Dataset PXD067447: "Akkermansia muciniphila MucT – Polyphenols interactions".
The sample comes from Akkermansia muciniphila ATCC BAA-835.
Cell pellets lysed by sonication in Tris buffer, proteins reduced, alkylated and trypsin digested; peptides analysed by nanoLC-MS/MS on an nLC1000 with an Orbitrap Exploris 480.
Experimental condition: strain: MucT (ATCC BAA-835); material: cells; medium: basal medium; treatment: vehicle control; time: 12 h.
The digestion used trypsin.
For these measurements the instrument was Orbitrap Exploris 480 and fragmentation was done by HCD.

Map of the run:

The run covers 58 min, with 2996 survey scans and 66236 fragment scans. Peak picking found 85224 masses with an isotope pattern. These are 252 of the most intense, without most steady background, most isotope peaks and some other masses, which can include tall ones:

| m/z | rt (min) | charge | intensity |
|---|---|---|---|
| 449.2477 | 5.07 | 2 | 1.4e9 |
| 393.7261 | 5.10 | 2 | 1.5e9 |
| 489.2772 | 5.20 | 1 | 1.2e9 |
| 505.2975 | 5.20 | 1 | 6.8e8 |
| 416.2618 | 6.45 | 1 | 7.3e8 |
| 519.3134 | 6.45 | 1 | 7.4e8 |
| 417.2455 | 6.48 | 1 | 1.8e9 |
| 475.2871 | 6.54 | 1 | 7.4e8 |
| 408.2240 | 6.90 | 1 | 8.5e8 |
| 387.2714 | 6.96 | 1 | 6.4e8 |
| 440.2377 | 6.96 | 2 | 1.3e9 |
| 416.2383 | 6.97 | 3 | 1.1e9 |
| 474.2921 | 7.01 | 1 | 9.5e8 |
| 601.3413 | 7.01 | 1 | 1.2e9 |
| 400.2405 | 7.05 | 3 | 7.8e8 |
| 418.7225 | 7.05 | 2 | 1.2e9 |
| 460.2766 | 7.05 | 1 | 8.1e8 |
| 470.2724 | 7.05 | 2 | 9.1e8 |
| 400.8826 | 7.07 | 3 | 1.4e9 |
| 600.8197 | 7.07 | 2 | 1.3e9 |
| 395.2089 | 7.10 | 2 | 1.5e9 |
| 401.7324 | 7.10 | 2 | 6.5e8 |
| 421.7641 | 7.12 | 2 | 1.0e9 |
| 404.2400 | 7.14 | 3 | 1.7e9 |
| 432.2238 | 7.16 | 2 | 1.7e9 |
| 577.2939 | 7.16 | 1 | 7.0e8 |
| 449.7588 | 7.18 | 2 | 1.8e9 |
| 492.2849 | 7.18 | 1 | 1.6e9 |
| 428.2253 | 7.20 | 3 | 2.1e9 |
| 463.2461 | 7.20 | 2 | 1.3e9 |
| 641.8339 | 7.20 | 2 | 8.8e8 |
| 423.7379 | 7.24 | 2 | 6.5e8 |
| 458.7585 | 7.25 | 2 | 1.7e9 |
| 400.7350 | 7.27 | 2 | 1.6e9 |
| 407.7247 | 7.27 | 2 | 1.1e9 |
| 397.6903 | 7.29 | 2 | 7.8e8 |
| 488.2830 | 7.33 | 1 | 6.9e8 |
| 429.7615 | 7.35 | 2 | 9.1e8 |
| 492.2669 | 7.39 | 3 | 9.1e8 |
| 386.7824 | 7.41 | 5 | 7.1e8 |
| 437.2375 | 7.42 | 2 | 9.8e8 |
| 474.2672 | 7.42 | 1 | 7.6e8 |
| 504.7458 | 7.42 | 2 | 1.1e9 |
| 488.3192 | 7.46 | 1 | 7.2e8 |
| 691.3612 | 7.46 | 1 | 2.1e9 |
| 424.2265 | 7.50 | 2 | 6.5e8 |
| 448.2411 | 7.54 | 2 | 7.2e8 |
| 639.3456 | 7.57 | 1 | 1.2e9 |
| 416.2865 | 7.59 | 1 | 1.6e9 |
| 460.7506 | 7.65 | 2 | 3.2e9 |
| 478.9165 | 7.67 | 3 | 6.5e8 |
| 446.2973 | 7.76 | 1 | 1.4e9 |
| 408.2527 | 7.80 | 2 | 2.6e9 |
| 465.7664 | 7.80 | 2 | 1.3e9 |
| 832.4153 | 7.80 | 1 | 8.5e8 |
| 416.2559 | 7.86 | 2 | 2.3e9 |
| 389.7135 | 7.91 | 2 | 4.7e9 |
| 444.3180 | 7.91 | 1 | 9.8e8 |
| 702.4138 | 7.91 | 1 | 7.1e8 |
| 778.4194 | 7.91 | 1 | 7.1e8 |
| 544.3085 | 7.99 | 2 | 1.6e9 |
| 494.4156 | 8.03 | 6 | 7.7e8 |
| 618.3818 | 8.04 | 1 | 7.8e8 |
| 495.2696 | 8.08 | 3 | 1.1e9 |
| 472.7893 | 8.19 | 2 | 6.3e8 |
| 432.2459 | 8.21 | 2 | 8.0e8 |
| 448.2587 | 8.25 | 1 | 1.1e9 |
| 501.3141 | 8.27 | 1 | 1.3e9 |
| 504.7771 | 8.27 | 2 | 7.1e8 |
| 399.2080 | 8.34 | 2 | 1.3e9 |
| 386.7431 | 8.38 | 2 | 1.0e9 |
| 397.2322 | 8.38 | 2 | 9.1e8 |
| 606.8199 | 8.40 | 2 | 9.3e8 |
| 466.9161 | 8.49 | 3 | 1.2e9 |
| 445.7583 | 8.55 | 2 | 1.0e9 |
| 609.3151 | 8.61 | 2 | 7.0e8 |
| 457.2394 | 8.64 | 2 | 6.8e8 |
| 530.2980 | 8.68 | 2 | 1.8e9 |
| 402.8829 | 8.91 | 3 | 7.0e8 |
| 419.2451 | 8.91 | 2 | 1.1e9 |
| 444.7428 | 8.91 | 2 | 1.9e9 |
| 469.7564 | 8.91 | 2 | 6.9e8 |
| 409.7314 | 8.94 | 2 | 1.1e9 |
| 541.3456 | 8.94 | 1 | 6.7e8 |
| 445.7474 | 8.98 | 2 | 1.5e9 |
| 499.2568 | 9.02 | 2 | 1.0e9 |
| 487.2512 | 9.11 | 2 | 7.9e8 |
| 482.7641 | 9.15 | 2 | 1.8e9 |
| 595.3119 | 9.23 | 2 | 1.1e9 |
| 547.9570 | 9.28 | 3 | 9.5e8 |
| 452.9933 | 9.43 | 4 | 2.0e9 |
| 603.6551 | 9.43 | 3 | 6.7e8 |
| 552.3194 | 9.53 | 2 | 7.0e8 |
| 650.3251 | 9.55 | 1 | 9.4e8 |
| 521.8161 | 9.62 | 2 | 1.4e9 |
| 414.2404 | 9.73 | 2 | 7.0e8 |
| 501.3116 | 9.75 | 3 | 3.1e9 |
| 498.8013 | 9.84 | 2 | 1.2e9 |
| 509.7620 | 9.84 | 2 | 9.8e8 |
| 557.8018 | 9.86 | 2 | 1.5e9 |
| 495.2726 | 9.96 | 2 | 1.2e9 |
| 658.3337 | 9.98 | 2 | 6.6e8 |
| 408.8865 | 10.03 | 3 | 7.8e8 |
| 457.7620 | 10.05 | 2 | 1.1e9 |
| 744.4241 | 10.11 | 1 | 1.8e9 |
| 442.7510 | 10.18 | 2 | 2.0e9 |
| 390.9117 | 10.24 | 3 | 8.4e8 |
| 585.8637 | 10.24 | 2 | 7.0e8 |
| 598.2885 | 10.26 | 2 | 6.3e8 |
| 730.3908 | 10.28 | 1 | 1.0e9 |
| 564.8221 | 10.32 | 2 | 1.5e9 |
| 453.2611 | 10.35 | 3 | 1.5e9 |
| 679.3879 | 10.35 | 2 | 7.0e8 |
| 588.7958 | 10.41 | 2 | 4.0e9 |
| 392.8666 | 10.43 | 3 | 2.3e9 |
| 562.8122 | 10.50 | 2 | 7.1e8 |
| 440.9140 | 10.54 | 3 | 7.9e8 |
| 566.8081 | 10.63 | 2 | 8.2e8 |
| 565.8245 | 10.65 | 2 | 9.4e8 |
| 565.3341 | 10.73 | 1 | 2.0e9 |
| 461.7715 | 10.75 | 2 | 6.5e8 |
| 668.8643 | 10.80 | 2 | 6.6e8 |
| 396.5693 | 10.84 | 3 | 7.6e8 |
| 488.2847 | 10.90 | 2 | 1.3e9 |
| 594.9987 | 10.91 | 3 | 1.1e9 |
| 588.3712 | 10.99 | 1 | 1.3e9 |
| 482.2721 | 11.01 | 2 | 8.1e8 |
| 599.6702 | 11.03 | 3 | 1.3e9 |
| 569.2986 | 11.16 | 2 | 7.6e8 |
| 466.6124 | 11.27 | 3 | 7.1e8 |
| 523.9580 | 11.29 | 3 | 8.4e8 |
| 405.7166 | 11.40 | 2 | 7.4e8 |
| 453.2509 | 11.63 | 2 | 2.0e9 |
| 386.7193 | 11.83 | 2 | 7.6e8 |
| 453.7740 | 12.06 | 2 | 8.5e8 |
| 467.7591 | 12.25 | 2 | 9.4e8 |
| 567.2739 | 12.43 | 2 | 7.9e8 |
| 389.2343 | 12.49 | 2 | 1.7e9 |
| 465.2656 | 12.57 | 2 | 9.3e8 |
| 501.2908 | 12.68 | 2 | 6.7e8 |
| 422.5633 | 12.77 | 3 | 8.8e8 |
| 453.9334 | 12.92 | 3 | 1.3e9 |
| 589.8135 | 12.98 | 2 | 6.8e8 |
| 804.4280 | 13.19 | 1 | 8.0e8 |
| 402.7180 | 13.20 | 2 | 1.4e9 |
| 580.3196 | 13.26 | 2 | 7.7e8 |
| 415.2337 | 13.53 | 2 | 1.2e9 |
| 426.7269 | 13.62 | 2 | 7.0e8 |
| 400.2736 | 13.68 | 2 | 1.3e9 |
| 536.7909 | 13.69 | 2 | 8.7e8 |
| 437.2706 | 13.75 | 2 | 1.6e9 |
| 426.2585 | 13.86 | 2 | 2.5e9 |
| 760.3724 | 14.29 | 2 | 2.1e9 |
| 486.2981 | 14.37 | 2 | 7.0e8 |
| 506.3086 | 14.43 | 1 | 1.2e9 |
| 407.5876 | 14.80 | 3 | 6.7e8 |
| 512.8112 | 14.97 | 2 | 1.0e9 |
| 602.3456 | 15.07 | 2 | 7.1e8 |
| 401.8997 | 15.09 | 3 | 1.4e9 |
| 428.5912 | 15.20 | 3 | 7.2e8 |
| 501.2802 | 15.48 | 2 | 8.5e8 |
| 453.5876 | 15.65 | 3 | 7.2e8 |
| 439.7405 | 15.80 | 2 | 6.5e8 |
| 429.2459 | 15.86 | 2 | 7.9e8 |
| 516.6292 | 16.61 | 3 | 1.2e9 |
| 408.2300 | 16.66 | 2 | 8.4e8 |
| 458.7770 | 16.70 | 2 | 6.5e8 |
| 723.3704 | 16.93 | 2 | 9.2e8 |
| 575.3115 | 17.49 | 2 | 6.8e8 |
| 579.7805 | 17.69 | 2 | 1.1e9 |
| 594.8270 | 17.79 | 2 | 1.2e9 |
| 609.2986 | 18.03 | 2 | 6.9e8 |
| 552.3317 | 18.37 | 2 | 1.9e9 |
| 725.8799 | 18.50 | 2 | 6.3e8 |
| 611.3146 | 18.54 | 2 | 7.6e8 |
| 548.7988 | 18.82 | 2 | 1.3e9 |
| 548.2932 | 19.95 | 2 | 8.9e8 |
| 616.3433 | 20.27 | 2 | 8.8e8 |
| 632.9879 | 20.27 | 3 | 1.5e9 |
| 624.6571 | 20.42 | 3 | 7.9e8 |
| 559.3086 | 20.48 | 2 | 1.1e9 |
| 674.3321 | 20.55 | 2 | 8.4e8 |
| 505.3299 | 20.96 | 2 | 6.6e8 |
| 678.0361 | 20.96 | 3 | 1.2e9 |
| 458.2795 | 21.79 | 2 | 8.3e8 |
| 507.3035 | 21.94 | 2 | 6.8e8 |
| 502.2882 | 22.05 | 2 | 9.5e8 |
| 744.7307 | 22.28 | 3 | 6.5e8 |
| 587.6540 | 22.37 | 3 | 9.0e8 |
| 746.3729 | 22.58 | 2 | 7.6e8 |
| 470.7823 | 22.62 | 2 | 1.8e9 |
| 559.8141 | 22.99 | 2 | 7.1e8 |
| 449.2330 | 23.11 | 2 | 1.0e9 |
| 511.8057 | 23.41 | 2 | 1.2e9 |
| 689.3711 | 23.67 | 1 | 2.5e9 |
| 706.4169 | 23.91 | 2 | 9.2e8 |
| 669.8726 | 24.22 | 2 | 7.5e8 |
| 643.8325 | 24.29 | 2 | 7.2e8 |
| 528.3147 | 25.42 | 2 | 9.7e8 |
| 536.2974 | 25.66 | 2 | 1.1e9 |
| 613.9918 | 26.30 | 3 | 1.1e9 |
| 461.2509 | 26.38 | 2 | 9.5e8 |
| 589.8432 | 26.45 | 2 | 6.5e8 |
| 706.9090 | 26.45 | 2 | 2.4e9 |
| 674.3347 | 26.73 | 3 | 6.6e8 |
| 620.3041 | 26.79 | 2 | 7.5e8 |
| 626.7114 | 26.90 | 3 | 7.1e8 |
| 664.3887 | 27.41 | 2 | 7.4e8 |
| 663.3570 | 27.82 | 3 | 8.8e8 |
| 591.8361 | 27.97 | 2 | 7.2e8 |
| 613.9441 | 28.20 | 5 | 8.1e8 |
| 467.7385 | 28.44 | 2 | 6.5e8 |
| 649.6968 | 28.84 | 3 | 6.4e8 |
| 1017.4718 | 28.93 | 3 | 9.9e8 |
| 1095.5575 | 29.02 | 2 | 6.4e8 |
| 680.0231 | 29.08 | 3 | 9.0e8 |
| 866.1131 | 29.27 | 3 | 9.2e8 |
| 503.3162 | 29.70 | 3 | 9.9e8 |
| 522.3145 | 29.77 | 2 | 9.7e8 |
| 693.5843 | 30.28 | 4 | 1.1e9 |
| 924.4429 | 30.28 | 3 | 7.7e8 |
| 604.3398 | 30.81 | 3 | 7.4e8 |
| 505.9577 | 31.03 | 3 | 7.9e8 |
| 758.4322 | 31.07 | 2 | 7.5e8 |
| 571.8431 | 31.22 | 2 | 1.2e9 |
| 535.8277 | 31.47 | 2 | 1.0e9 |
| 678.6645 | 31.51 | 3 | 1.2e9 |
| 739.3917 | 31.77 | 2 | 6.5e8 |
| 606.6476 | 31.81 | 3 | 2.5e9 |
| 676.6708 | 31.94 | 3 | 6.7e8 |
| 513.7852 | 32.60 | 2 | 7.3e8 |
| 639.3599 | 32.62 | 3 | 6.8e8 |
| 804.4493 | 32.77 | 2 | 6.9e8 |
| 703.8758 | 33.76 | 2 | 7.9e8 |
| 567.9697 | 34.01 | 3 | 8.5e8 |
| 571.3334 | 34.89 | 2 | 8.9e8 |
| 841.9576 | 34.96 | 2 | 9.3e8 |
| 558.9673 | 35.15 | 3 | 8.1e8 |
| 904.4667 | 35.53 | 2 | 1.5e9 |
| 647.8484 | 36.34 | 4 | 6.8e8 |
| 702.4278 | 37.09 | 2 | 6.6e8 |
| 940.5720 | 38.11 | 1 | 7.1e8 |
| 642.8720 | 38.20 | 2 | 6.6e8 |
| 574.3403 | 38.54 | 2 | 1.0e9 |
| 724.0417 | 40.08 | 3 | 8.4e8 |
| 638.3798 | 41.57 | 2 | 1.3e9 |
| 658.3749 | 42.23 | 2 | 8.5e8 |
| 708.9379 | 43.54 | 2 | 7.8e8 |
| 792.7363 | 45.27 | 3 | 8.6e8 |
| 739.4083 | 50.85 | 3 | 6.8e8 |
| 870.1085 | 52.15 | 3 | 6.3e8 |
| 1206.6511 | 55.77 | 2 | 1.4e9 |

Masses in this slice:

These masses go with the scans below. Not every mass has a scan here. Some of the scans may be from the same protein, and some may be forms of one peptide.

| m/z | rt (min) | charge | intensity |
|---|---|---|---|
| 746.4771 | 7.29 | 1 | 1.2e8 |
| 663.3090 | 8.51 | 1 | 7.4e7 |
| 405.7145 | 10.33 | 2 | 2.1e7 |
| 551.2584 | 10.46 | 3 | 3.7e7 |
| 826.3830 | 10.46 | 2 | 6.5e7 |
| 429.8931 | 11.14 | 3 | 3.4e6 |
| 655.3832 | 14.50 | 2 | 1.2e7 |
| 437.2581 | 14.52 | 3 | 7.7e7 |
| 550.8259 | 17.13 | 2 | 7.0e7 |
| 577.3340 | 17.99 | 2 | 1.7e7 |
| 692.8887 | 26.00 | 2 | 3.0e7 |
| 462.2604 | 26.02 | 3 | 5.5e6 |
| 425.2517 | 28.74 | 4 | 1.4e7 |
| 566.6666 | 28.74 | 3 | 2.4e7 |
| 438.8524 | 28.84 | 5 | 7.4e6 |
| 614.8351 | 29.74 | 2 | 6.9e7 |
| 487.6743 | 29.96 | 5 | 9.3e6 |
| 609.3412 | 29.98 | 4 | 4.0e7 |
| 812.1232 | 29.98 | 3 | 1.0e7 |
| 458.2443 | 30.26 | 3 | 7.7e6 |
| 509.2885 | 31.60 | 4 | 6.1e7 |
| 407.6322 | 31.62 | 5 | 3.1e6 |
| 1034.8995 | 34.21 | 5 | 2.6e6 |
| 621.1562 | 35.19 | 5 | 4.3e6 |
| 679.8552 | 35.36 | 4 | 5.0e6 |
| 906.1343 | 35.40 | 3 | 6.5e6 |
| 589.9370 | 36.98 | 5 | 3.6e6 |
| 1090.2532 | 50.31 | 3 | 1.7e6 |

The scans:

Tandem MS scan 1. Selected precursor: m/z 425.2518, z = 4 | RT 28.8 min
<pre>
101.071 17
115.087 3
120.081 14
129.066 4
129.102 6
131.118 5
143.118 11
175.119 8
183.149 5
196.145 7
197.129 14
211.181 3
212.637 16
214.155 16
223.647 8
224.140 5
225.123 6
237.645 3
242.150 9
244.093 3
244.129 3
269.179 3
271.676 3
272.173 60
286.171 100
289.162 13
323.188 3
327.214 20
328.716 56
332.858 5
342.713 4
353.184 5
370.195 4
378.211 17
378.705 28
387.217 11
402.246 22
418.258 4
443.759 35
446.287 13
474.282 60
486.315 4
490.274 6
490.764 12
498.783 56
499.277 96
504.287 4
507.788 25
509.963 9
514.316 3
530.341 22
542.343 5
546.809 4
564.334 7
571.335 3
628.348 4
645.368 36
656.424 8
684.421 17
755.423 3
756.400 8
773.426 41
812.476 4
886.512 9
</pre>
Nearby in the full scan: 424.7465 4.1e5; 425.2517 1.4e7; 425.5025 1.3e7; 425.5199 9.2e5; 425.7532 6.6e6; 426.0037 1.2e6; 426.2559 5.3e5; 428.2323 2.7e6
Top hit: GLRFPIQIQDKLNR, probability 0.99
Protein: GTP cyclohydrolase FolE2 (folE2, B2ULP4)
Peak identities: 101.07 is imm. Q, 120.08 is imm. F, 143.12 is a2, 175.12 is y1, 214.16 is internal IQ-CO, 237.65 is b4 2+, 242.15 is internal IQ, 244.09 is internal QD, 244.13 is internal DK, 286.17 is b5 2+, 289.16 is y2, 323.19 is y5 2+, 327.21 is b3, 342.71 is b6 2+, 378.21 is y6-H2O 2+, 378.71 is y6-NH3 2+, 387.22 is y6 2+, 402.25 is y3, 443.76 is y7 2+, 446.29 is a4, 474.28 is b4, 498.78 is y8-H2O 2+, 499.28 is y8-NH3 2+, 507.79 is y8 2+, 509.96 is y12 3+, 514.32 is internal LRFP, 530.34 is y4, 564.33 is y9 2+, 571.34 is b5, 645.37 is y5, 656.42 is a6, 684.42 is b6, 756.40 is y6-NH3, 773.43 is y6, 812.48 is b7, 886.51 is y7

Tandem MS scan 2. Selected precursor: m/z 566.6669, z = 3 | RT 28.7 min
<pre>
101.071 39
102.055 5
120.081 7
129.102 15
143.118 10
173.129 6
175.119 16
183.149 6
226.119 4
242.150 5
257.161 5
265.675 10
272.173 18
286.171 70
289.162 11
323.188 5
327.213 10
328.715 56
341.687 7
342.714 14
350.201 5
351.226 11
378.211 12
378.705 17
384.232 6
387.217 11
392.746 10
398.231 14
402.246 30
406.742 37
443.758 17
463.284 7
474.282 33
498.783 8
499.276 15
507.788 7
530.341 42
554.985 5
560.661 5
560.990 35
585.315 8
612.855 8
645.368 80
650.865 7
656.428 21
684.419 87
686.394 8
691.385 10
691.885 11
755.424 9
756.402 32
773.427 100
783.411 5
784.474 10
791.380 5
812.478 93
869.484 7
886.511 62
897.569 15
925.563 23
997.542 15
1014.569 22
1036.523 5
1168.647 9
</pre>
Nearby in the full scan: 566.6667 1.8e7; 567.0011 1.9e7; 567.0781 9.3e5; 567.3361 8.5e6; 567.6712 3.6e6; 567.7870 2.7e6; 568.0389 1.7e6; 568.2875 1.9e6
Same neutral mass as scan 1, at another charge and at about the same time. Recurring here: scan 1's y4, y5, y5 2+, y6, y6 2+, y7, y7 2+ and y8 2+.
Top hit: GLRFPIQIQDKLNR, probability 0.99
Protein: GTP cyclohydrolase FolE2 (folE2, B2ULP4)
Peak identities: 101.07 is imm. Q, 120.08 is imm. F, 143.12 is a2, 175.12 is y1, 242.15 is internal IQ, 257.16 is y4-NH3 2+, 265.68 is y4 2+, 286.17 is b5 2+, 289.16 is y2, 323.19 is y5 2+, 327.21 is b3, 342.71 is b6 2+, 378.21 is y6-H2O 2+, 378.71 is y6-NH3 2+, 387.22 is y6 2+, 398.23 is b7-NH3 2+, 402.25 is y3, 406.74 is b7 2+, 443.76 is y7 2+, 463.28 is b8 2+, 474.28 is b4, 498.78 is y8-H2O 2+, 499.28 is y8-NH3 2+, 507.79 is y8 2+, 530.34 is y4, 560.66 is parent-H2O 3+, 560.99 is parent-NH3 3+, 612.86 is y10 2+, 645.37 is y5, 656.43 is a6, 684.42 is b6, 686.39 is y11 2+, 756.40 is y6-NH3, 773.43 is y6, 812.48 is b7, 869.48 is y7-NH3, 886.51 is y7, 897.57 is a8, 925.56 is b8, 997.54 is y8-NH3, 1014.57 is y8, 1168.65 is b10

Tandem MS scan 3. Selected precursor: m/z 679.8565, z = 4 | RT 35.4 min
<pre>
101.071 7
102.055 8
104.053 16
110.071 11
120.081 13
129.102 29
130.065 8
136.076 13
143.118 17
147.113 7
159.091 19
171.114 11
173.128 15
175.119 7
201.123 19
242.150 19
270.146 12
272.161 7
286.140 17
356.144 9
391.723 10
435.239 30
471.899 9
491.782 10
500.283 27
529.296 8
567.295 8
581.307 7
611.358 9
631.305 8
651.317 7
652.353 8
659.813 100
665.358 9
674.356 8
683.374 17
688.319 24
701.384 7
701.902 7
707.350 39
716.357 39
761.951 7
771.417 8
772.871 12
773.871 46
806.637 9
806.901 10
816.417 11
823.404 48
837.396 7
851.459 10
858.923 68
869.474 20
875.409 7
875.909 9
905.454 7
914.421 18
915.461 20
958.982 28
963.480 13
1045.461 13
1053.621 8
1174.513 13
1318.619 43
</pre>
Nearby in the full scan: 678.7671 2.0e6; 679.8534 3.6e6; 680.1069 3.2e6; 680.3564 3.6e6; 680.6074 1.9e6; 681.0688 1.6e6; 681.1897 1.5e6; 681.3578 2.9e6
Top hit: IQSTVATVSLAVDLPEEFKGTHMSR, probability 0.99
Protein: GTP cyclohydrolase FolE2 (folE2, B2ULP4)
Peak identities: 101.07 is imm. Q, 102.06 is imm. E, 104.05 is imm. M, 110.07 is imm. H, 120.08 is imm. F, 143.12 is internal VA-CO, 171.11 is internal VA, 173.13 is internal TV-CO, 175.12 is y1, 201.12 is internal TV, 242.15 is b2, 272.16 is internal TVA, 286.14 is internal AVD, 356.14 is internal PEE, 529.30 is b5, 631.31 is y5, 659.81 is y11 2+, 683.37 is b7-H2O, 688.32 is y6, 701.38 is b7, 707.35 is y12-H2O 2+, 716.36 is y12 2+, 773.87 is y13 2+, 816.42 is y7, 823.40 is y14 2+, 858.92 is y15 2+, 869.47 is b9-H2O, 915.46 is y16 2+, 958.98 is y17 2+, 963.48 is y8, 1318.62 is y11

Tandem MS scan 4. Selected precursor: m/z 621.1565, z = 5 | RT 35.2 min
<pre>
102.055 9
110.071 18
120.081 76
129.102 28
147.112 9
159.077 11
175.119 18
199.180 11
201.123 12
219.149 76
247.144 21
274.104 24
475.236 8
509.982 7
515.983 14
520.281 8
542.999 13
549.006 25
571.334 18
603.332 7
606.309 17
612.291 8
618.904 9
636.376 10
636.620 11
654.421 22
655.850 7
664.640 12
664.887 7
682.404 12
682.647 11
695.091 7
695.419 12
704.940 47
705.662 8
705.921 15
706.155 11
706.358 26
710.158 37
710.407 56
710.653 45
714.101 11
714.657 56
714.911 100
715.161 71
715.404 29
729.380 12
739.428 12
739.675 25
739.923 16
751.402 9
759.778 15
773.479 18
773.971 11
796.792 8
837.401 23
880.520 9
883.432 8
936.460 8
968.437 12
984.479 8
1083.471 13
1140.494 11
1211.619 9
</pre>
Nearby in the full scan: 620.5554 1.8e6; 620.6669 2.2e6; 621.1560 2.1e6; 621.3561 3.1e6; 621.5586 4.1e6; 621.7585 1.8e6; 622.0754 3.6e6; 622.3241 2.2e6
Top hit: FVEALHQHGPLLDVHTALAIPRELLRR, probability 0.90
Protein: GTP cyclohydrolase FolE2 (folE2, B2ULP4)
Peak identities: 102.06 is imm. E, 110.07 is imm. H, 120.08 is imm. F, 175.12 is y1, 219.15 is a2, 247.14 is b2, 515.98 is y13 3+, 549.01 is y14 3+, 606.31 is b11-H2O 2+, 618.90 is y10 2+, 654.42 is y11 2+, 695.09 is y18 3+, 704.94 is y12 2+, 714.10 is y19 3+, 729.38 is b13 2+, 759.78 is y20 3+, 773.48 is y13 2+, 880.52 is y15 2+, 1211.62 is b11-H2O
Looks chimeric with: TGDMMWMIEK (2+), giving 147.11 is y1, 159.08 is b2, 274.10 is b3, 520.28 is y4, 706.36 is y5, 837.40 is y6, 968.44 is y7, 1083.47 is y8, 1140.49 is y9

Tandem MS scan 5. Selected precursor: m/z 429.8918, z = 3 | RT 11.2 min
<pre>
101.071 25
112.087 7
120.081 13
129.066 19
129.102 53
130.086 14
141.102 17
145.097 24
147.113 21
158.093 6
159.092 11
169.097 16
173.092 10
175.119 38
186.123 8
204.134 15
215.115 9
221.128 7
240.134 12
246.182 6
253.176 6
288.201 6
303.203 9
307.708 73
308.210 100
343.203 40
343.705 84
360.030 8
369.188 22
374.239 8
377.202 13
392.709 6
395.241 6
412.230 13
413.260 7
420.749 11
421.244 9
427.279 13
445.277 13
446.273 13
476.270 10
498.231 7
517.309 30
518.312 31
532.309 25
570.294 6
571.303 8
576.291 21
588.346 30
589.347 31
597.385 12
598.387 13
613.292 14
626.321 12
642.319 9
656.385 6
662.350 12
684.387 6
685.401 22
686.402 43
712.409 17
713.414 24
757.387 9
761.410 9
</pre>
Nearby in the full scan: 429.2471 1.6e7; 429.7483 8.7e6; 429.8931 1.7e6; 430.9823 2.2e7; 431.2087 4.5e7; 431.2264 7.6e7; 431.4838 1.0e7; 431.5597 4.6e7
Top hit: RPDEKWVTEK, probability 0.90
Protein: GTP cyclohydrolase FolE2 (folE2, B2ULP4)
Peak identities: 112.09 is imm. R-NH3, 129.10 is y1-H2O, 130.09 is y1-NH3, 147.11 is y1, 159.09 is imm. W, 369.19 is b3, 377.20 is y3, 476.27 is y4, 498.23 is b4, 626.32 is b5, 662.35 is y5
Looks chimeric with: TAPAAALSR (2+), giving 173.09 is b2, 175.12 is y1, 446.27 is y4, 517.31 is y5, 588.35 is y6, 685.40 is y7

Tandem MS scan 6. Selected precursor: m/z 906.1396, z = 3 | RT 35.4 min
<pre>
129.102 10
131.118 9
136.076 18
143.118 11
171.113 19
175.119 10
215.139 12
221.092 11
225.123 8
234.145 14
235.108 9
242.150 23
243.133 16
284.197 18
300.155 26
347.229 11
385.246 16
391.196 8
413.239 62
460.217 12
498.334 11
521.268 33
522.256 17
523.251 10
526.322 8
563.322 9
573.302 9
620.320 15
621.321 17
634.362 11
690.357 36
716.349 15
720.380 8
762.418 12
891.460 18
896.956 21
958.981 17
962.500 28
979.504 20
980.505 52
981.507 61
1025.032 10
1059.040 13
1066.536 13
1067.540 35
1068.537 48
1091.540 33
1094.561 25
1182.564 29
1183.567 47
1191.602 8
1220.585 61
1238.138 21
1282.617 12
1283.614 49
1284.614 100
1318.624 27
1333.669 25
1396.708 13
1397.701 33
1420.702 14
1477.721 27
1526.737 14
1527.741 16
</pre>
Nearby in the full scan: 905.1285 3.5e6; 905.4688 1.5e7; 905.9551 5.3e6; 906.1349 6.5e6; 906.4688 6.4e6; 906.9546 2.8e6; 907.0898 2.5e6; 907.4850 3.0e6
Same neutral mass as scan 3, at another charge and at about the same time. Recurring here: scan 3's b2, y1, y11 and y17 2+.
Top hit: IQSTVATVSLAVDLPEEFKGTHMSR, probability 0.90
Protein: GTP cyclohydrolase FolE2 (folE2, B2ULP4)
Peak identities: 175.12 is y1, 225.12 is b2-NH3, 242.15 is b2, 958.98 is y17 2+, 1059.04 is y19 2+, 1094.56 is y20 2+, 1238.14 is y23 2+, 1318.62 is y11

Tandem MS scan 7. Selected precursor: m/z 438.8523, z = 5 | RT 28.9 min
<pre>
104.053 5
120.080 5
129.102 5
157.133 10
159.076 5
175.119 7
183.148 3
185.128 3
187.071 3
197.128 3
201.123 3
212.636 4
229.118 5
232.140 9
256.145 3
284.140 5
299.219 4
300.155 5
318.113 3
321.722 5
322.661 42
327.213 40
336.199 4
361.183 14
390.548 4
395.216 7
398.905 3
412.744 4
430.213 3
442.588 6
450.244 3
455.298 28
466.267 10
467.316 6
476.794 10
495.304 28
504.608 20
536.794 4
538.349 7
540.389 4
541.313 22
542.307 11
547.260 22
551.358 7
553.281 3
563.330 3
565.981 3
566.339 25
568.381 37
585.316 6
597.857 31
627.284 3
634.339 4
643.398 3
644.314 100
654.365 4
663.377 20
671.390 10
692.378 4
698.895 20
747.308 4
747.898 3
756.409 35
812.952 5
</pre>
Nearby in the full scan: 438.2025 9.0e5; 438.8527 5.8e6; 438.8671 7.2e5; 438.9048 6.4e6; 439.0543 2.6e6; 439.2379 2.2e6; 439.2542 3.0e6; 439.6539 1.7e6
Top hit: RVAPAALDAMIEKVGLSHRR, probability 0.99
Protein: ABC transporter related (Amuc_0335, B2UMW8)
Peak identities: 104.05 is imm. M, 120.08 is b2-NH3 2+, 157.13 is internal AL-CO, 159.08 is internal DA-CO, 175.12 is y1, 185.13 is internal AL, 187.07 is internal DA, 201.12 is internal LS, 212.64 is b4 2+, 229.12 is internal LD, 299.22 is a3, 300.16 is internal ALD, 318.11 is internal DAM, 327.21 is b3, 398.91 is y10 3+, 412.74 is y7 2+, 442.59 is y11 3+, 466.27 is y12 3+, 476.79 is y8 2+, 495.30 is b5, 504.61 is y13 3+, 538.35 is a6, 541.31 is y9 2+, 542.31 is y14 3+, 565.98 is y15 3+, 566.34 is b6, 597.86 is y10 2+, 654.37 is y11-H2O 2+, 663.38 is y11 2+, 698.90 is y12 2+, 747.90 is y13-NH3 2+, 756.41 is y13 2+, 812.95 is y14 2+
Looks chimeric with: KIVNLCPWEGR (3+), giving 232.14 is y2, 361.18 is y3, 455.30 is b4, 547.26 is y4, 568.38 is b5, 644.31 is y5, 671.39 is b6

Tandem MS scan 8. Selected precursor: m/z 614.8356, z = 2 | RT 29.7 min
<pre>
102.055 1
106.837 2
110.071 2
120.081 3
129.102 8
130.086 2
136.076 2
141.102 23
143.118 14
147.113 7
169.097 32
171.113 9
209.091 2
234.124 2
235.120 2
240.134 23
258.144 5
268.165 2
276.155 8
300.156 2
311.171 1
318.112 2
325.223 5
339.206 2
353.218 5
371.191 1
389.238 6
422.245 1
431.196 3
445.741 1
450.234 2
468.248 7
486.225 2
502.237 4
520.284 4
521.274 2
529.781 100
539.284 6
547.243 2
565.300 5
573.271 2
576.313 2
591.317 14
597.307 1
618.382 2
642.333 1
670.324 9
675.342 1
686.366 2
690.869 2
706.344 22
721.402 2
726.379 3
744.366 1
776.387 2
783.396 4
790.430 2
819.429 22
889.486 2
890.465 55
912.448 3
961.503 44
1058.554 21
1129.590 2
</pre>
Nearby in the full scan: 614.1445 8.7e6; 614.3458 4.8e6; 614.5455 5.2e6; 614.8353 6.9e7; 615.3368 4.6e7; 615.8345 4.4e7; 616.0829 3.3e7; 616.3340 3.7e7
Top hit: VAPAALDAMIEK, probability 0.99
Protein: ABC transporter related (Amuc_0335, B2UMW8)
Peak identities: 102.06 is imm. E, 129.10 is y1-H2O, 130.09 is y1-NH3, 141.10 is internal AP-CO, 143.12 is a2, 147.11 is y1, 169.10 is internal AP, 171.11 is b2, 240.13 is internal APA, 258.14 is y2-H2O, 268.17 is b3, 276.16 is y2, 300.16 is internal ALD, 311.17 is internal APAA, 318.11 is internal DAM, 339.21 is b4, 353.22 is internal PAAL, 371.19 is internal AALD, 389.24 is y3, 431.20 is internal LDAM, 468.25 is internal PAALD, 520.28 is y4, 529.78 is y10 2+, 539.28 is internal PAALDA, 565.30 is y11 2+, 591.32 is y5, 706.34 is y6, 819.43 is y7, 890.47 is y8, 961.50 is y9, 1058.55 is y10, 1129.59 is y11

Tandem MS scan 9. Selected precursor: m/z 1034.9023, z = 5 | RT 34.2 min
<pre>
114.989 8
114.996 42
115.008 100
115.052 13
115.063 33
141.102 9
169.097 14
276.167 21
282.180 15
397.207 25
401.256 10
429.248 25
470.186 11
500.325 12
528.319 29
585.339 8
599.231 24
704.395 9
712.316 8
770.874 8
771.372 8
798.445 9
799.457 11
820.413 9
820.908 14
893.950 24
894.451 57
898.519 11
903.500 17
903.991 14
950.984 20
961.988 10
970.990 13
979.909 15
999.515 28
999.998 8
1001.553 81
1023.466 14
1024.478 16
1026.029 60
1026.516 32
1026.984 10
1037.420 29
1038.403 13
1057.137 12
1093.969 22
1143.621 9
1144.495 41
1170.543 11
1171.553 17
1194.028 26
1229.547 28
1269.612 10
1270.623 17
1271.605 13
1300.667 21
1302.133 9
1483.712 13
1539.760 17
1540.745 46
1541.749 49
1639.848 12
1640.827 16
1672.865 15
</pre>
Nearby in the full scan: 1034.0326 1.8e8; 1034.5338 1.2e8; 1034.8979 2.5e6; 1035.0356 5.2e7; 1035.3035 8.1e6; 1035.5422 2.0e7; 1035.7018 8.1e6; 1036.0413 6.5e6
Top hit: no peptide assigned
Several fragments fit a peptide of similar m/z: APIFVGGGVVFGPRPCDYSK (2+), giving 169.10 is b2, 282.18 is b3, 397.21 is y3, 429.25 is b4, 528.32 is b5, 585.34 is b6

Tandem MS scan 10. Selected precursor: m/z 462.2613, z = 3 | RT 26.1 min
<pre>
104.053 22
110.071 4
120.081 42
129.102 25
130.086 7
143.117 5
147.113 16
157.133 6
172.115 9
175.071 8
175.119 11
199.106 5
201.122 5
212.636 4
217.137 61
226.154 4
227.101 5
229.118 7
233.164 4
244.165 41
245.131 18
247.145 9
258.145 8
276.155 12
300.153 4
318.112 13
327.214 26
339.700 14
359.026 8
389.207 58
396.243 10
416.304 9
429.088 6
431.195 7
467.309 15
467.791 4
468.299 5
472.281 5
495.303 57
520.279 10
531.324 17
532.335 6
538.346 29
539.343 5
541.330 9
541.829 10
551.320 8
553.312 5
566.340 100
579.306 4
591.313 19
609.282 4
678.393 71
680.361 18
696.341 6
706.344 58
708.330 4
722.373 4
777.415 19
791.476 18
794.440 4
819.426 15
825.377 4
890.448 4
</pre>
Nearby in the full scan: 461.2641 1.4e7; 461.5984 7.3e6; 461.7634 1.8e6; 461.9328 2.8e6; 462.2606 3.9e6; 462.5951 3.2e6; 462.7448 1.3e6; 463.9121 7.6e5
Relative to scan 8, this peptide measures about 156.11 Da heavier. Shared peaks include scan 8's y1, y2, y4, y5, y6 and y7. Moved by the same mass: that scan's b2 to 327.21 (b3 here), b4 to 495.30 (b5 here).
Top hit: RVAPAALDAMIEK, probability 0.99
Protein: ABC transporter related (Amuc_0335, B2UMW8)
Peak identities: 104.05 is imm. M, 120.08 is b2-NH3 2+, 129.10 is y1-H2O, 130.09 is y1-NH3, 147.11 is y1, 201.12 is internal LD-CO, 212.64 is b4 2+, 217.14 is internal MI-CO, 229.12 is internal LD, 245.13 is internal MI, 258.15 is y2-H2O, 276.16 is y2, 300.15 is internal ALD, 318.11 is internal DAM, 327.21 is b3, 431.20 is internal LDAM, 467.31 is a5, 495.30 is b5, 520.28 is y4, 538.35 is a6, 566.34 is b6, 591.31 is y5, 706.34 is y6, 819.43 is y7

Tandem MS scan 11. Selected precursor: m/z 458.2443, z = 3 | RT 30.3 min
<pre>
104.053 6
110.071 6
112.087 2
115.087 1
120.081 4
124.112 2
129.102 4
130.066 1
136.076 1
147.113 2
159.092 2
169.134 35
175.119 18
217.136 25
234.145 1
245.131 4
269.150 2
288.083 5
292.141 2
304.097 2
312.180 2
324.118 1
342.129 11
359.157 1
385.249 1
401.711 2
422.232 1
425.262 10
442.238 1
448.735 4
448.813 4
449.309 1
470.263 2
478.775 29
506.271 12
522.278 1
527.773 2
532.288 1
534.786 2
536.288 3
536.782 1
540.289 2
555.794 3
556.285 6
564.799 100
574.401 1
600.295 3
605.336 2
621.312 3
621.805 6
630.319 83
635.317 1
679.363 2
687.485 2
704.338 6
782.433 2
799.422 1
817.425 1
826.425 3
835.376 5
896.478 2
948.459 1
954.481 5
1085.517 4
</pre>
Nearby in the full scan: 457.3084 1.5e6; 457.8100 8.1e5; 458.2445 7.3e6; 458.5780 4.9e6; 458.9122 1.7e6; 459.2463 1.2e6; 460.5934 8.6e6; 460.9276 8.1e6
Top hit: LMGDLFRDLHR, probability 0.99
Protein: ABC transporter related (Amuc_0335, B2UMW8)
Peak identities: 104.05 is imm. M, 110.07 is imm. H, 112.09 is imm. R-NH3, 120.08 is imm. F, 175.12 is y1, 217.14 is a2, 245.13 is b2, 304.10 is internal MGD, 312.18 is y2, 422.23 is y6 2+, 425.26 is y3, 470.26 is y7-NH3 2+, 478.78 is y7 2+, 522.28 is y4-H2O, 527.77 is y8-NH3 2+, 532.29 is internal DLFR, 536.29 is y8 2+, 540.29 is y4, 555.79 is y9-H2O 2+, 556.29 is y9-NH3 2+, 564.80 is y9 2+, 621.31 is y10-H2O 2+, 621.81 is y10-NH3 2+, 630.32 is y10 2+, 679.36 is y5-NH3, 826.43 is y6-NH3, 948.46 is b8

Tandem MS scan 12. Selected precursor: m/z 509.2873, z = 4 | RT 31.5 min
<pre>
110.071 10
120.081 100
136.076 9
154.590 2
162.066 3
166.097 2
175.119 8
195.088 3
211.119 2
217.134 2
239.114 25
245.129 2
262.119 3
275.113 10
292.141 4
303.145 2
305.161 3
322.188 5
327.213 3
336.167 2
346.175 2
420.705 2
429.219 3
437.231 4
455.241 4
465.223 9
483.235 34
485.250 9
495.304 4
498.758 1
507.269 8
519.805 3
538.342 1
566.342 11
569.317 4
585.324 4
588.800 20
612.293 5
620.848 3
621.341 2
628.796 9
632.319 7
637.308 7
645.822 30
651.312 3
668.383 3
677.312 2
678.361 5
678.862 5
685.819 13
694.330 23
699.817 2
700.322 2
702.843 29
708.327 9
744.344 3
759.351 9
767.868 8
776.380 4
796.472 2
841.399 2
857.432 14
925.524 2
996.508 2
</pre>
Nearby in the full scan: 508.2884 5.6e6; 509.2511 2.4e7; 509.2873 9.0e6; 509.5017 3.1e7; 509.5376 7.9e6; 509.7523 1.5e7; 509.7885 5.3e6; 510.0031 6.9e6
Compared with scan 7, this peptide measures about 156.11 Da lighter. Shared peaks include that scan's b3, b5, b6 and y1. Moved by the same mass, divided by the ion's charge: scan 7's y10 2+ to 519.81 (y9 2+ here), y11 2+ to 585.32 (y10 2+ here), y12 2+ to 620.85 (y11 2+ here), y13 2+ to 678.36 (y12 2+ here).
Top hit: RVAPAALDAMIEKVGLSHR, probability 0.99
Protein: ABC transporter related (Amuc_0335, B2UMW8)
Peak identities: 110.07 is imm. H, 120.08 is b2-NH3 2+, 175.12 is y1, 327.21 is b3, 495.30 is b5, 498.76 is b10 2+, 519.81 is y9 2+, 538.34 is a6, 566.34 is b6, 569.32 is y5, 585.32 is y10 2+, 620.85 is y11 2+, 668.38 is y6, 678.36 is y12 2+, 678.86 is y12 2+ isotope, 796.47 is y7, 925.52 is y8
Looks chimeric with: HTPFFNNYRPQFYFR (4+), giving 239.11 is b2, 322.19 is y2, 336.17 is b3, 483.24 is b4, 485.25 is y3, 632.32 is y4, 744.34 is b6, 857.43 is y6

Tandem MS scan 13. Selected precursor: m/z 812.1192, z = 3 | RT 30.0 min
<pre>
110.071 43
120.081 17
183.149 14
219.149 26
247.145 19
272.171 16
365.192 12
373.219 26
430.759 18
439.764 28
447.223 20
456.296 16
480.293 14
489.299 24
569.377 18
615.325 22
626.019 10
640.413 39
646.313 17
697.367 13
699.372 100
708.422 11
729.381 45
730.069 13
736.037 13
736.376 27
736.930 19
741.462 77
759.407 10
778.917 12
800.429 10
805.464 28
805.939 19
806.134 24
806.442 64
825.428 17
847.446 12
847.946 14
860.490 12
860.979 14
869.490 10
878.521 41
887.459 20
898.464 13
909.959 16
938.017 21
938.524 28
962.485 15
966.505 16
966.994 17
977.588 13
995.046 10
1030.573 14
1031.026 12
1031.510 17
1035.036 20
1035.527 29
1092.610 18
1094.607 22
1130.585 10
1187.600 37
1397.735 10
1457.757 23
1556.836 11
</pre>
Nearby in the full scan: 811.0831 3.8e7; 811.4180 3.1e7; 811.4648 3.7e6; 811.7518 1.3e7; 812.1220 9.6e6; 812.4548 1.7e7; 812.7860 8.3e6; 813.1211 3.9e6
Relative to scan 4, this peptide measures about 667.41 Da lighter. The peaks in common include that scan's b2 and b13 2+. Shifted by that mass, divided by the ion's charge: scan 4's y13 2+ to 439.76 (y8 2+ here).
Top hit: FVEALHQHGPLLDVHTALAIPR, probability 0.99
Protein: GTP cyclohydrolase FolE2 (folE2, B2ULP4)
Peak identities: 110.07 is imm. H, 120.08 is imm. F, 219.15 is a2, 247.15 is b2, 272.17 is y2, 430.76 is y8-H2O 2+, 439.76 is y8 2+, 447.22 is b4, 456.30 is y4, 480.29 is y9-H2O 2+, 489.30 is y9 2+, 569.38 is y5, 615.33 is b11 2+, 640.41 is y6, 697.37 is b6, 708.42 is y13 2+, 729.38 is b13 2+, 730.07 is y20 3+, 736.93 is y14 2+, 741.46 is y7, 778.92 is b14 2+, 805.46 is y15 2+, 806.44 is parent-NH3 3+, 825.43 is b7, 847.45 is b15 2+, 847.95 is b15 2+ isotope, 860.49 is y16-H2O 2+, 860.98 is y16-NH3 2+, 869.49 is y16 2+, 878.52 is y8, 938.02 is y17 2+, 938.52 is y17 2+ isotope, 962.49 is b8, 977.59 is y9, 1092.61 is y10, 1094.61 is y20 2+, 1457.76 is b13, 1556.84 is b14
Looks chimeric with: LLPIGGSVQIASPSER (2+), giving 646.31 is y6, 887.46 is y8, 1130.59 is y11, 1187.60 is y12, 1397.74 is y14

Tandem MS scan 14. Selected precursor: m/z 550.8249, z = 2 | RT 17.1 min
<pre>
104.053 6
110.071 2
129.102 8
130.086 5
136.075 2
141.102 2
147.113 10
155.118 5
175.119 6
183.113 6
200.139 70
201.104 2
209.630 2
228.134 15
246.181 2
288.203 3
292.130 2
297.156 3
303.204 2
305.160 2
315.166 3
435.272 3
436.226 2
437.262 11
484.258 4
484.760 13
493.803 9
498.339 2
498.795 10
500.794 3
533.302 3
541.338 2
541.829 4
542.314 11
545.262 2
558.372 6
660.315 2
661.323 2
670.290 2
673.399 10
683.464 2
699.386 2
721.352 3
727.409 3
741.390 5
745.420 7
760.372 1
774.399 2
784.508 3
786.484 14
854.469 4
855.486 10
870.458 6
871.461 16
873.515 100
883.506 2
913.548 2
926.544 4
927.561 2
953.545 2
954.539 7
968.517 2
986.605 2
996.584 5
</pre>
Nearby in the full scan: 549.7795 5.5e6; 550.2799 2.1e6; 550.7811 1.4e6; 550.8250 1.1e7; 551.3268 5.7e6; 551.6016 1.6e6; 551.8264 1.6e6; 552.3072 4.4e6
Top hit: NISIDRVGVK, probability 0.99
Protein: GTP cyclohydrolase FolE2 (folE2, B2ULP4)
Peak identities: 129.10 is y1-H2O, 130.09 is y1-NH3, 147.11 is y1, 200.14 is a2, 228.13 is b2, 246.18 is y2, 297.16 is b3-H2O, 303.20 is y3, 315.17 is b3, 437.26 is y8 2+, 493.80 is y9 2+, 542.31 is parent-NH3 2+, 558.37 is y5, 673.40 is y6, 786.48 is y7, 873.52 is y8, 926.54 is a9, 954.54 is b9, 986.61 is y9

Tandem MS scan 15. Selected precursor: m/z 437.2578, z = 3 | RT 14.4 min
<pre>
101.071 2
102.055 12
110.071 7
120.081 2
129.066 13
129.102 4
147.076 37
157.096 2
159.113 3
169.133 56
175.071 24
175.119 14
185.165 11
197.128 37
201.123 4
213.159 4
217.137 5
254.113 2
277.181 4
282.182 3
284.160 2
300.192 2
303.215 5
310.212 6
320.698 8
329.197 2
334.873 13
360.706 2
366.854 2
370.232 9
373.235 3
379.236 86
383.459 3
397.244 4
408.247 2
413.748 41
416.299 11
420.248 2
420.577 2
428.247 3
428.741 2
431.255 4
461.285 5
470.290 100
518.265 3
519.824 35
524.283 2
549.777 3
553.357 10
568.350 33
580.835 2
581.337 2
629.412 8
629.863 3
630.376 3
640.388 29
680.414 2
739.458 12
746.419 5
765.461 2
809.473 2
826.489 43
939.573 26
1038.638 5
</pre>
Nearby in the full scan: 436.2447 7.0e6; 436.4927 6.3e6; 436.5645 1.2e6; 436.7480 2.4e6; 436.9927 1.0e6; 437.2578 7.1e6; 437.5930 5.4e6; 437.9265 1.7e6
Top hit: SSPVISVSHLKR, probability 0.99
Protein: ABC transporter related (Amuc_0335, B2UMW8)
Peak identities: 110.07 is imm. H, 147.08 is a2, 169.13 is internal PV-CO, 175.07 is b2, 175.12 is y1, 185.17 is internal VI-CO, 197.13 is internal PV, 201.12 is internal IS, 213.16 is internal VI, 254.11 is b3-H2O, 277.18 is y4 2+, 282.18 is internal VIS-H2O, 284.16 is internal SPV, 300.19 is internal VIS, 303.22 is y2, 310.21 is internal PVI, 320.70 is y5 2+, 370.23 is y6 2+, 379.24 is y10 3+, 397.24 is internal SPVI, 408.25 is y11 3+, 413.75 is y7 2+, 416.30 is y3, 431.26 is parent-H2O 3+, 461.29 is y8-H2O 2+, 470.29 is y8 2+, 519.82 is y9 2+, 553.36 is y4, 568.35 is y10 2+, 640.39 is y5, 739.46 is y6, 826.49 is y7, 939.57 is y8, 1038.64 is y9

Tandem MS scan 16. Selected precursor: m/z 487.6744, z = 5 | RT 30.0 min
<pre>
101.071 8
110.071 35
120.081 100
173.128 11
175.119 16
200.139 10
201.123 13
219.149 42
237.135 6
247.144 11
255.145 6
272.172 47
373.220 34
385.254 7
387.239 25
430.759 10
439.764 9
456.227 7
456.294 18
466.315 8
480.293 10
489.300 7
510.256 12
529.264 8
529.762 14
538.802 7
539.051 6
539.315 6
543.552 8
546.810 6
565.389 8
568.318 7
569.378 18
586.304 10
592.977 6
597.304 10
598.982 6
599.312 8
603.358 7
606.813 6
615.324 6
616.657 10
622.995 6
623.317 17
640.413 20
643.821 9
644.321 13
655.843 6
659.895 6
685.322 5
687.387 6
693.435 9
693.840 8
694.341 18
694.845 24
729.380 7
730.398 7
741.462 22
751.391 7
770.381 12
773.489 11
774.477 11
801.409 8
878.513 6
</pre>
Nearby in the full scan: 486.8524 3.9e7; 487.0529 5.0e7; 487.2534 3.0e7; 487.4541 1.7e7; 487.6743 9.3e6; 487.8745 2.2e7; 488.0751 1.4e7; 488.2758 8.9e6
The same neutral mass as scan 13, in a different charge state and at about the same time. Shared peaks include scan 13's y2, y4, y5, y6, y7, y8, y8 2+ and y9 2+.
Top hit: FVEALHQHGPLLDVHTALAIPR, probability 0.99
Protein: GTP cyclohydrolase FolE2 (folE2, B2ULP4)
Peak identities: 101.07 is imm. Q, 110.07 is imm. H, 120.08 is imm. F, 175.12 is y1, 219.15 is a2, 237.14 is internal VH, 247.14 is b2, 255.15 is y2-NH3, 272.17 is y2, 385.25 is y3, 430.76 is y8-H2O 2+, 439.76 is y8 2+, 456.29 is y4, 480.29 is y9-H2O 2+, 489.30 is y9 2+, 510.26 is b9 2+, 546.81 is y10 2+, 569.38 is y5, 598.98 is b16 3+, 599.31 is b16 3+ isotope, 603.36 is y11 2+, 606.81 is b11-NH3 2+, 615.32 is b11 2+, 640.41 is y6, 659.90 is y12 2+, 729.38 is b13 2+, 741.46 is y7, 878.51 is y8

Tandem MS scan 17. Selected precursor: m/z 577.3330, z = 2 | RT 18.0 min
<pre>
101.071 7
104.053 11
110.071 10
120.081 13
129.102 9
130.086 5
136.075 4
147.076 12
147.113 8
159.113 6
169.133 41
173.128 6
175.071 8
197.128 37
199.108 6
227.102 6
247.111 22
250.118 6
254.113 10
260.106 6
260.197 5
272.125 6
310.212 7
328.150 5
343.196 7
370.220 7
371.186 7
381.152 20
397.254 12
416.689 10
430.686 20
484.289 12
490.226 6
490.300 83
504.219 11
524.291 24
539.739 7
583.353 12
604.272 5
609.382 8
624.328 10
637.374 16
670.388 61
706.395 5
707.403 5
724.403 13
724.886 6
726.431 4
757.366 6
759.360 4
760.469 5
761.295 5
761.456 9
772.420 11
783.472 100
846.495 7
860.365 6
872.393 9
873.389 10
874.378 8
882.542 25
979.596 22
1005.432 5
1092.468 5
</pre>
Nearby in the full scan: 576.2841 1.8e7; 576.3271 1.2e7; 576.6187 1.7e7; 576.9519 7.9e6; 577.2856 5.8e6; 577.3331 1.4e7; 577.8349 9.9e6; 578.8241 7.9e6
Compared with scan 15, this peptide measures about 156.10 Da lighter. Shared peaks include that scan's b2. Shifted by that mass: that scan's y2 to 147.11 (y1 here), y3 to 260.20 (y2 here), y4 to 397.25 (y3 here), y5 to 484.29 (y4 here), y6 to 583.35 (y5 here).
Top hit: SSPVISVSHLK, probability 0.99
Protein: ABC transporter related (Amuc_0335, B2UMW8)
Peak identities: 110.07 is imm. H, 129.10 is y1-H2O, 130.09 is y1-NH3, 147.08 is a2, 147.11 is y1, 169.13 is internal PV-CO, 175.07 is b2, 197.13 is internal PV, 254.11 is b3-H2O, 260.20 is y2, 272.13 is b3, 310.21 is internal PVI, 397.25 is y3, 484.29 is y4, 490.30 is y9 2+, 583.35 is y5, 783.47 is y7, 882.54 is y8, 979.60 is y9

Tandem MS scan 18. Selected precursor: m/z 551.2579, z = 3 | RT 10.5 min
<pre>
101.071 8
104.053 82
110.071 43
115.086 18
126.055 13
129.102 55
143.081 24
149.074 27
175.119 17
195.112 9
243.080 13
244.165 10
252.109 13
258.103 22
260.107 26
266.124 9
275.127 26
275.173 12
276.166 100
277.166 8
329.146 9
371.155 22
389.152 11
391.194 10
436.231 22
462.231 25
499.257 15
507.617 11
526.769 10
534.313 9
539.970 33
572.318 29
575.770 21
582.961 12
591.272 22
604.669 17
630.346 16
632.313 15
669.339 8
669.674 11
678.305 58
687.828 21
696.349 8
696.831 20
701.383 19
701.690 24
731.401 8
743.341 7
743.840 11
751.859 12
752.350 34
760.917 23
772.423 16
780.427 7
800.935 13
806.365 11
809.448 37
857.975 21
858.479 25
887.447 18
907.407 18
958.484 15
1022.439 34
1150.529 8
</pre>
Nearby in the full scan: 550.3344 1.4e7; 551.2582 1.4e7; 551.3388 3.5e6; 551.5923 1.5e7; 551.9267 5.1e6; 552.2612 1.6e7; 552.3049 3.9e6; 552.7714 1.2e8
Top hit: MQELKDTQSEADTR, probability 0.99
Protein: GTP cyclohydrolase FolE2 (folE2, B2ULP4)
Peak identities: 101.07 is imm. Q, 104.05 is imm. M, 175.12 is y1, 243.08 is b2-NH3, 260.11 is b2, 276.17 is y2, 389.15 is b3, 391.19 is y3, 462.23 is y4, 575.77 is y10 2+, 591.27 is y5, 632.31 is y11 2+, 678.31 is y6, 687.83 is y12-H2O 2+, 696.83 is y12 2+, 751.86 is y13-H2O 2+, 752.35 is y13-NH3 2+, 806.37 is y7, 907.41 is y8, 1022.44 is y9, 1150.53 is y10
Looks chimeric with: AAADAASVEAPK (2+), giving 143.08 is b2, 244.17 is y2, 329.15 is b4, 630.35 is y6, 701.38 is y7, 772.42 is y8, 887.45 is y9, 958.48 is y10

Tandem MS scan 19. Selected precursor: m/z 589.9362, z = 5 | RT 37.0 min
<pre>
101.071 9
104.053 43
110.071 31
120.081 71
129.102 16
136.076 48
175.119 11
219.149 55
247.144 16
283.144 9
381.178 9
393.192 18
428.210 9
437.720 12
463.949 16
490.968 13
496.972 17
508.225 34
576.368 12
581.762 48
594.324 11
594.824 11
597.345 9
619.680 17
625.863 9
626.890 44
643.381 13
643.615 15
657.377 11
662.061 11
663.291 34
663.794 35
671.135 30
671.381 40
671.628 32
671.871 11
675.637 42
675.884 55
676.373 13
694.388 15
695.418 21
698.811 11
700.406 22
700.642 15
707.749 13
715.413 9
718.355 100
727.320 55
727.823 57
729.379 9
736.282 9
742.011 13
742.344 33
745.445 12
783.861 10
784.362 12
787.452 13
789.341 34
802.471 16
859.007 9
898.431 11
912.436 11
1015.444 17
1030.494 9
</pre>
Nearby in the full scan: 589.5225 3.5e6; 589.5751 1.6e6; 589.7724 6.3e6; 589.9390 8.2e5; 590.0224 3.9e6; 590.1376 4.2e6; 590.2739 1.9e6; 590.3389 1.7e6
Compared with scan 4, the neutral mass is about 156.10 Da lighter. The peaks in common include that scan's b2, b13 2+ and y1. Shifted by that mass, divided by the ion's charge: that scan's y11 2+ to 576.37 (y10 2+ here), y12 2+ to 626.89 (y11 2+ here), y13 2+ to 695.42 (y12 2+ here), y13 3+ to 463.95 (y12 3+ here), y14 3+ to 496.97 (y13 3+ here).
Top hit: FVEALHQHGPLLDVHTALAIPRELLR, probability 0.90
Protein: GTP cyclohydrolase FolE2 (folE2, B2ULP4)
Peak identities: 101.07 is imm. Q, 110.07 is imm. H, 120.08 is imm. F, 175.12 is y1, 219.15 is a2, 247.14 is b2, 463.95 is y12 3+, 496.97 is y13 3+, 576.37 is y10 2+, 626.89 is y11 2+, 662.06 is y18 3+, 671.87 is b12 2+, 695.42 is y12 2+, 707.75 is y19 3+, 729.38 is b13 2+, 802.47 is y14 2+, 859.01 is y15 2+
Looks chimeric with: MGDEKDLLGAYFCGHPLDSMR (4+), giving 393.19 is y3, 718.36 is y6, 789.34 is b7, 912.44 is y8, 1015.44 is y9, 1030.49 is b10

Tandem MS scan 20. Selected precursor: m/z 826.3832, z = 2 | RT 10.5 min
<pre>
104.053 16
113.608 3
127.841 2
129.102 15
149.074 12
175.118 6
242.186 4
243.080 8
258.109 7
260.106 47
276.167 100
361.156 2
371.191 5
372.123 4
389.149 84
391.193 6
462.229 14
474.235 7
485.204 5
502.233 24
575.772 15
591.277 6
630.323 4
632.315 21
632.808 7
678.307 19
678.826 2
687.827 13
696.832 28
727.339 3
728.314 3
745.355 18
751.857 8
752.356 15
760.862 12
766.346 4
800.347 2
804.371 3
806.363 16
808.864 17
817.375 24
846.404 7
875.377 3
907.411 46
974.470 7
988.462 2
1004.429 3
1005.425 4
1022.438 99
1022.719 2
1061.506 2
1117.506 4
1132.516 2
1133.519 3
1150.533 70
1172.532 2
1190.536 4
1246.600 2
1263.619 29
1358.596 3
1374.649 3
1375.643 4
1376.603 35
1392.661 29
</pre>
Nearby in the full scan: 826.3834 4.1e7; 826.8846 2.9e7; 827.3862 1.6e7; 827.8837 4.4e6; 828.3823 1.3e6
The same neutral mass as scan 18, in a different charge state and at about the same time. The peaks in common include that scan's y6, y7, y8, y9, y10, y10 2+, y11 2+ and y12 2+.
Top hit: MQELKDTQSEADTR, probability 0.99
Protein: GTP cyclohydrolase FolE2 (folE2, B2ULP4)
Peak identities: 104.05 is imm. M, 175.12 is y1, 242.19 is internal LK, 243.08 is b2-NH3, 258.11 is internal QE, 260.11 is b2, 276.17 is y2, 361.16 is a3, 371.19 is internal QEL, 372.12 is b3-NH3, 389.15 is b3, 391.19 is y3, 462.23 is y4, 474.24 is a4, 485.20 is b4-NH3, 502.23 is b4, 575.77 is y10 2+, 591.28 is y5, 630.32 is b5, 632.32 is y11 2+, 678.31 is y6, 687.83 is y12-H2O 2+, 696.83 is y12 2+, 727.34 is b6-H2O, 745.36 is b6, 751.86 is y13-H2O 2+, 752.36 is y13-NH3 2+, 760.86 is y13 2+, 806.36 is y7, 817.38 is parent-H2O 2+, 846.40 is b7, 907.41 is y8, 974.47 is b8, 1004.43 is y9-H2O, 1022.44 is y9, 1132.52 is y10-H2O, 1150.53 is y10, 1172.53 is b10-H2O, 1190.54 is b10, 1246.60 is y11-NH3, 1263.62 is y11, 1358.60 is b12-H2O, 1374.65 is y12-H2O, 1375.64 is y12-NH3, 1376.60 is b12, 1392.66 is y12

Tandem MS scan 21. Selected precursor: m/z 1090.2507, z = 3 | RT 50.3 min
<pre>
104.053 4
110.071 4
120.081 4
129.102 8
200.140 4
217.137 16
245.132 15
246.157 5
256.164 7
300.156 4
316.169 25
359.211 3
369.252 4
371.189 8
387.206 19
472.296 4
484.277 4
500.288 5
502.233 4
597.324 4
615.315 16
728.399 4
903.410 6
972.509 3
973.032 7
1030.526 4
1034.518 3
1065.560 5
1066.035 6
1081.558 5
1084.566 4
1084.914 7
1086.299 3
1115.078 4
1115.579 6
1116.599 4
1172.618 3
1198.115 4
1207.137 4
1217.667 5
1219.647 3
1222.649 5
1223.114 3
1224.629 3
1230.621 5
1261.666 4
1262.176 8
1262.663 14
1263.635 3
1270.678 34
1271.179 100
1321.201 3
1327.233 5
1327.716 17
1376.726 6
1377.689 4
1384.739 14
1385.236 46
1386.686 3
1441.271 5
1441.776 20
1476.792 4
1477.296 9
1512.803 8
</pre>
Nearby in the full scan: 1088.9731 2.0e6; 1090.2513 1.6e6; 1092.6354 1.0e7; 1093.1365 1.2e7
Top hit: no peptide assigned

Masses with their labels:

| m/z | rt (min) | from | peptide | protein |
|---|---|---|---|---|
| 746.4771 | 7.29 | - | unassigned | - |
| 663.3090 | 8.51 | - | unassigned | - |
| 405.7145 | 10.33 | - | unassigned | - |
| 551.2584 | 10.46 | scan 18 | MQELKDTQSEADTR | folE2 |
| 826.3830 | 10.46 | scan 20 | MQELKDTQSEADTR | folE2 |
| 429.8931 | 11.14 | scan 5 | RPDEKWVTEK | folE2 |
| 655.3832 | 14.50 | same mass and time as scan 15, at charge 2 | SSPVISVSHLKR | ABC transporter related (B2UMW8) |
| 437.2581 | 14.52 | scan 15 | SSPVISVSHLKR | ABC transporter related (B2UMW8) |
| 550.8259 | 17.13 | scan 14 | NISIDRVGVK | folE2 |
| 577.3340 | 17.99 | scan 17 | SSPVISVSHLK | ABC transporter related (B2UMW8) |
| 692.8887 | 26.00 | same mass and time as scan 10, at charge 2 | RVAPAALDAMIEK | ABC transporter related (B2UMW8) |
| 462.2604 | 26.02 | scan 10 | RVAPAALDAMIEK | ABC transporter related (B2UMW8) |
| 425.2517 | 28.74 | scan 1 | GLRFPIQIQDKLNR | folE2 |
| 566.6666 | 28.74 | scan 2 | GLRFPIQIQDKLNR | folE2 |
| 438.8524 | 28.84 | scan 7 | RVAPAALDAMIEKVGLSHRR | ABC transporter related (B2UMW8) |
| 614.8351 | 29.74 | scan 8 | VAPAALDAMIEK | ABC transporter related (B2UMW8) |
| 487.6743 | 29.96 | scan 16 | FVEALHQHGPLLDVHTALAIPR | folE2 |
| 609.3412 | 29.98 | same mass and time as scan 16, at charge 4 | FVEALHQHGPLLDVHTALAIPR | folE2 |
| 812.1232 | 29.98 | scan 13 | FVEALHQHGPLLDVHTALAIPR | folE2 |
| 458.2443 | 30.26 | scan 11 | LMGDLFRDLHR | ABC transporter related (B2UMW8) |
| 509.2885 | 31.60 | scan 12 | RVAPAALDAMIEKVGLSHR | ABC transporter related (B2UMW8) |
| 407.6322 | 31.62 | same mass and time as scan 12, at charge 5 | RVAPAALDAMIEKVGLSHR | ABC transporter related (B2UMW8) |
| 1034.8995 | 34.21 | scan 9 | unassigned | - |
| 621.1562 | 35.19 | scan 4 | FVEALHQHGPLLDVHTALAIPRELLRR | folE2 |
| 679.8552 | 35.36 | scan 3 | IQSTVATVSLAVDLPEEFKGTHMSR | folE2 |
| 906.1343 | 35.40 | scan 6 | IQSTVATVSLAVDLPEEFKGTHMSR | folE2 |
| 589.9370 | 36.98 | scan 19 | FVEALHQHGPLLDVHTALAIPRELLR | folE2 |
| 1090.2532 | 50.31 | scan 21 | unassigned | - |

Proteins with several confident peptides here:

- Scans 1, 2, 3, 4, 5, 6, 13, 14, 16, 18, 19 and 20: 8 peptides of GTP cyclohydrolase FolE2 (folE2, B2ULP4). These scans cover residues 1-90 and 202-211 of its 264 residues.
- Scans 7, 8, 10, 11, 12, 15 and 17: 7 peptides of ABC transporter related (Amuc_0335, B2UMW8). These scans cover residues 2-13, 118-137 and 181-191 of its 248 residues.